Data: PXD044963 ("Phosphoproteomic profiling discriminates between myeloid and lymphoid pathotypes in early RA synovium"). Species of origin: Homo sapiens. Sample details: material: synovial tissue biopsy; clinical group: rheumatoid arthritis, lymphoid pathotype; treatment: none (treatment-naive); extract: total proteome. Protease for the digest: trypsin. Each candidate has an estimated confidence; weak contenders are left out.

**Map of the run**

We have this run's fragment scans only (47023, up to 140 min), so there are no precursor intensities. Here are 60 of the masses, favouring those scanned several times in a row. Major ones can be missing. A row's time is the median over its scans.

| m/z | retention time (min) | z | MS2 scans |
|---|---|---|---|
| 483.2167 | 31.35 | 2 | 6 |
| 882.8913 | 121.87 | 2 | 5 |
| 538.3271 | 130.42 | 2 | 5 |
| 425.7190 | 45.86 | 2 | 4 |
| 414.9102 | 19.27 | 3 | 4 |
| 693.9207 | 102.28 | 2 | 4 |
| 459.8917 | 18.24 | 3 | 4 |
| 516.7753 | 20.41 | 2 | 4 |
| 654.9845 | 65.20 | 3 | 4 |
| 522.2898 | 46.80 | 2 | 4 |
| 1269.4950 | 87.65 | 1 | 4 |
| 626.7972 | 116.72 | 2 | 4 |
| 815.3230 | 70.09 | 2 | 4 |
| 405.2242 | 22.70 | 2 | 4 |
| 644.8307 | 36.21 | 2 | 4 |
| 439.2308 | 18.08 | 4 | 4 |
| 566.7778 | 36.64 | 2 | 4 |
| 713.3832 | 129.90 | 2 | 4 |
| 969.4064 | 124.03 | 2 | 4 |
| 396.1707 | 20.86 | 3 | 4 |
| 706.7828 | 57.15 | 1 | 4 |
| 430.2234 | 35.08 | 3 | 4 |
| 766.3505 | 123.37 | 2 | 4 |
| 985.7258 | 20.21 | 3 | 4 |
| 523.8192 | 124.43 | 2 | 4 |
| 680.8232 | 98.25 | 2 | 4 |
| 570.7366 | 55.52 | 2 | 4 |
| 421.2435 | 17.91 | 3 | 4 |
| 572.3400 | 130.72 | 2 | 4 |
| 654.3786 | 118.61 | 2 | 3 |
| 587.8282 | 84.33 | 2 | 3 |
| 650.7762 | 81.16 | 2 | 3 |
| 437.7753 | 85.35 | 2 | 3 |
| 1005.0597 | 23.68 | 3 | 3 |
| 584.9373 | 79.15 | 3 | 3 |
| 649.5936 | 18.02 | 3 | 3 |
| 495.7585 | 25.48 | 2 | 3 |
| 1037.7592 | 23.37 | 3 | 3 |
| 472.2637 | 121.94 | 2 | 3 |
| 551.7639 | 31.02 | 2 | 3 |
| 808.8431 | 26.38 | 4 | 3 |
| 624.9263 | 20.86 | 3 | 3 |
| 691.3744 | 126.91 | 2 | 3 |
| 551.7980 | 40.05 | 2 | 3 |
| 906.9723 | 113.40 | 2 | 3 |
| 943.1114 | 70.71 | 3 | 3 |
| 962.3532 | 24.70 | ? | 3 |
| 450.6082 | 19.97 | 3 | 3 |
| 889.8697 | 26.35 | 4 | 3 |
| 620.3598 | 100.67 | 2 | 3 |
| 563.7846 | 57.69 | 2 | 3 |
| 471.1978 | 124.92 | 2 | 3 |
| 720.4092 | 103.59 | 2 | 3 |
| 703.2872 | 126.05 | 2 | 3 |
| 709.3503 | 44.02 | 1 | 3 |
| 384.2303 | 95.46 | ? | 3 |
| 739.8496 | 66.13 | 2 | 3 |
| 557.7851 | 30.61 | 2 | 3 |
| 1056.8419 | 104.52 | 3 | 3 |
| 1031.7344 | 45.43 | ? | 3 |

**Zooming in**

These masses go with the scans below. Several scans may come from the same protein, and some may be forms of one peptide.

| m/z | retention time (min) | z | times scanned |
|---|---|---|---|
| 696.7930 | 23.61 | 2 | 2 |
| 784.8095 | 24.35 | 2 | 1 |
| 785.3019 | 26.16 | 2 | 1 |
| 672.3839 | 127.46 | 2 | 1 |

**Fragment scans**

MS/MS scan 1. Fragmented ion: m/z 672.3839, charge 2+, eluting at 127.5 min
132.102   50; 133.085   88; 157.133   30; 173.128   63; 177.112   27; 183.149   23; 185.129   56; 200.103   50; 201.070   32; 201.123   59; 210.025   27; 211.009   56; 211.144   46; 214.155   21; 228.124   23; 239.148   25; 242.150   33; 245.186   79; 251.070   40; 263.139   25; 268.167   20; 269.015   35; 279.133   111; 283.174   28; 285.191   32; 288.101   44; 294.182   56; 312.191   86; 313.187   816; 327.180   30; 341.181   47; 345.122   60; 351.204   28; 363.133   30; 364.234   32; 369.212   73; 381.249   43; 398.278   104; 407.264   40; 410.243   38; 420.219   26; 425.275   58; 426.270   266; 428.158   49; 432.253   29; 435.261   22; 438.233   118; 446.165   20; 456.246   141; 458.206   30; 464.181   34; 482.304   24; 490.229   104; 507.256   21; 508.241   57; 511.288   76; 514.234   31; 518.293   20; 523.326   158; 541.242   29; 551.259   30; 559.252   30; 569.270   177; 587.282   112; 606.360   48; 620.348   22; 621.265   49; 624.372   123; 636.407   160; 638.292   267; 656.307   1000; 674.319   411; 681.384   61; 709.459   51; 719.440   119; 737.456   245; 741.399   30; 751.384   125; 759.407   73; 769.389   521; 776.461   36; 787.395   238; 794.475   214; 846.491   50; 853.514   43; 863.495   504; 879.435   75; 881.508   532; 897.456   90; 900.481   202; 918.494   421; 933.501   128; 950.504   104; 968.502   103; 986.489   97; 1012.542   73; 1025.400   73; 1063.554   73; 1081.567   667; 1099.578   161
Top candidate: IAQLPLTGSMSII (0.99)
What each peak is:
| m/z | ion |
|---|---|
| 132.102 | y1 |
| 157.133 | a2 |
| 173.128 | int. SI-CO |
| 183.149 | int. LP-CO |
| 185.129 | b2 |
| 200.103 | int. AQ |
| 201.123 | int. SI |
| 211.144 | int. LP |
| 214.155 | int. QL-CO |
| 242.150 | int. QL |
| 245.186 | y2 |
| 285.191 | a3 |
| 294.182 | int. PLT-H2O |
| 312.191 | int. PLT |
| 313.187 | b3 |
| 363.133 | int. GSMS |
| 369.212 | int. PLTG |
| 398.278 | a4 |
| 425.275 | int. LPLT |
| 426.270 | b4 |
| 456.246 | int. PLTGS |
| 523.326 | b5 |
| 587.282 | int. PLTGSM |
| 636.407 | b6 |
| 709.459 | a7 |
| 719.440 | b7-H2O |
| 737.456 | b7 |
| 776.461 | b8-H2O |
| 794.475 | b8 |
| 853.514 | a9 |
| 863.495 | b9-H2O |
| 881.508 | b9 |
| 900.481 | y9-H2O |
| 918.494 | y9 |
| 1012.542 | b10 |
| 1081.567 | b11-H2O |
| 1099.578 | b11 |

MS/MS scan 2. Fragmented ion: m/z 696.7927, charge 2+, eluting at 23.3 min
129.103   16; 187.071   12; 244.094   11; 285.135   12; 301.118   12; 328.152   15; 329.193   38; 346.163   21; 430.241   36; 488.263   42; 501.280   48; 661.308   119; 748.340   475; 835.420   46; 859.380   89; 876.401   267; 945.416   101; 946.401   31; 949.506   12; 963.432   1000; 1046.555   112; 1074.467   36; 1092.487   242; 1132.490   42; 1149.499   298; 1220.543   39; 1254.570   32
Top candidate: GDAGQ[Deamidated]SQSC[Carbamidomethyl]ATGPR (0.99)
What each peak is:
| m/z | ion |
|---|---|
| 187.071 | int. DA |
| 244.094 | b3 |
| 301.118 | b4 |
| 329.193 | y3 |
| 430.241 | y4 |
| 501.280 | y5 |
| 661.308 | y6 |
| 748.340 | y7 |
| 859.380 | y8-NH3 |
| 876.401 | y8 |
| 945.416 | y9-H2O |
| 946.401 | y9-NH3 |
| 963.432 | y9 |
| 1074.467 | y10-H2O |
| 1092.487 | y10 |
| 1132.490 | y11-NH3 |
| 1149.499 | y11 |
| 1220.543 | y12 |

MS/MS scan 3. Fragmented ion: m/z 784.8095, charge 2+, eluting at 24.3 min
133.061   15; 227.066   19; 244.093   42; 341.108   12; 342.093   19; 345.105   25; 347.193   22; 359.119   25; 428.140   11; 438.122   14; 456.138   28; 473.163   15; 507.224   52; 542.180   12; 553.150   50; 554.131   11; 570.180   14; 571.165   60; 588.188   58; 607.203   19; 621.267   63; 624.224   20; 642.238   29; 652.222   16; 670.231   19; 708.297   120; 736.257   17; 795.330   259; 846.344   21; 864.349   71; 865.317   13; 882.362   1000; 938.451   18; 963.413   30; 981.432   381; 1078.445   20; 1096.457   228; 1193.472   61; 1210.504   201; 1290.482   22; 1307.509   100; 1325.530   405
Top candidate: DQDNDVSSSNC[Carbamidomethyl]AEK (0.99)
What each peak is:
| m/z | ion |
|---|---|
| 227.066 | b2-NH3 |
| 244.093 | b2 |
| 341.108 | b3-H2O |
| 342.093 | b3-NH3 |
| 345.105 | int. DND |
| 347.193 | y3 |
| 359.119 | b3 |
| 456.138 | b4-NH3 |
| 473.163 | b4 |
| 507.224 | y4 |
| 570.180 | b5-H2O |
| 571.165 | b5-NH3 |
| 588.188 | b5 |
| 621.267 | y5 |
| 670.231 | b6-NH3 |
| 708.297 | y6 |
| 795.330 | y7 |
| 864.349 | y8-H2O |
| 882.362 | y8 |
| 963.413 | y9-H2O |
| 981.432 | y9 |
| 1078.445 | y10-H2O |
| 1096.457 | y10 |
| 1193.472 | y11-NH3 |
| 1210.504 | y11 |
| 1307.509 | y12-H2O |
| 1325.530 | y12 |

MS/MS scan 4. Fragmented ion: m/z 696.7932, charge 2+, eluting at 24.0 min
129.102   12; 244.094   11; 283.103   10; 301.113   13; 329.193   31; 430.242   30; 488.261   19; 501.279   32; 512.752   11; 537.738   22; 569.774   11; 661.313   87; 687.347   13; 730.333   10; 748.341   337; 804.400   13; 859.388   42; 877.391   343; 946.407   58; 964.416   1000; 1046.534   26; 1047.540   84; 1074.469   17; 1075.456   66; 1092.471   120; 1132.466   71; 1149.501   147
The same precursor as scan 2. A modification may sit on another residue here, which would move the fragments between the two sites. Recurring here: scan 2's b4, y3, y4, y5, y6, y7, y10 and y11.
Top candidate: GDAGQSQ[Deamidated]SC[Carbamidomethyl]ATGPR (0.99)
What each peak is:
| m/z | ion |
|---|---|
| 244.094 | b3 |
| 283.103 | b4-H2O |
| 301.113 | b4 |
| 329.193 | y3 |
| 430.242 | y4 |
| 501.279 | y5 |
| 537.738 | y10-H2O++ |
| 661.313 | y6 |
| 730.333 | y7-H2O |
| 748.341 | y7 |
| 877.391 | y8 |
| 946.407 | y9-H2O |
| 964.416 | y9 |
| 1074.469 | y10-H2O |
| 1075.456 | y10-NH3 |
| 1092.471 | y10 |
| 1132.466 | y11-NH3 |
| 1149.501 | y11 |

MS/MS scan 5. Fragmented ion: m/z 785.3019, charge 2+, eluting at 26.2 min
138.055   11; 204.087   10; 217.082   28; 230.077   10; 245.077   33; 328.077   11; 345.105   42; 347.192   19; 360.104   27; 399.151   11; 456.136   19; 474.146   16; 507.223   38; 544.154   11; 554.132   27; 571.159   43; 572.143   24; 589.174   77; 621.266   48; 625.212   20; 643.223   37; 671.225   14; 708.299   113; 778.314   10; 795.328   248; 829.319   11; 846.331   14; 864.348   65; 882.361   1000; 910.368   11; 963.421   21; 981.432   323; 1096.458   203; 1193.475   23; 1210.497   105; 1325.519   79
Compared with scan 3, the neutral mass is about 0.98 Da heavier. The peaks in common include that scan's y5, y6, y7, y8, y9, y10, y11 and y12. Shifted by that mass: that scan's b2 to 245.077, b3 to 360.104, b4 to 474.146, b5 to 589.174.
Top candidate: DQ[Deamidated]DNDVSSSNC[Carbamidomethyl]AEK (0.95)
What each peak is:
| m/z | ion |
|---|---|
| 217.082 | a2 |
| 230.077 | int. DN |
| 245.077 | b2 |
| 345.105 | int. DND |
| 347.192 | y3 |
| 360.104 | b3 |
| 456.136 | b4-H2O |
| 474.146 | b4 |
| 507.223 | y4 |
| 571.159 | b5-H2O |
| 572.143 | b5-NH3 |
| 589.174 | b5 |
| 621.266 | y5 |
| 708.299 | y6 |
| 795.328 | y7 |
| 864.348 | y8-H2O |
| 882.361 | y8 |
| 963.421 | y9-H2O |
| 981.432 | y9 |
| 1096.458 | y10 |
| 1193.475 | y11-NH3 |
| 1210.497 | y11 |
| 1325.519 | y12 |

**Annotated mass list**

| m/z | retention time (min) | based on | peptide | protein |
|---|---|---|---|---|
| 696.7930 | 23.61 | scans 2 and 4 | GDAGQ[Deamidated]SQSC[Carbamidomethyl]ATGPR | FCN1 |
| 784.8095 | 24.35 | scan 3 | DQDNDVSSSNC[Carbamidomethyl]AEK | FCN1 |
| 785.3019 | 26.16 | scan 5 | DQ[Deamidated]DNDVSSSNC[Carbamidomethyl]AEK | FCN1 |
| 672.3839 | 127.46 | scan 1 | IAQLPLTGSMSII | SERPINF1 |

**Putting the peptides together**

- Scans 2, 3, 4 and 5: 2 peptides of Ficolin-1 (FCN1, O00602). These scans cover residues 103-116 and 260-273 of its 326 residues.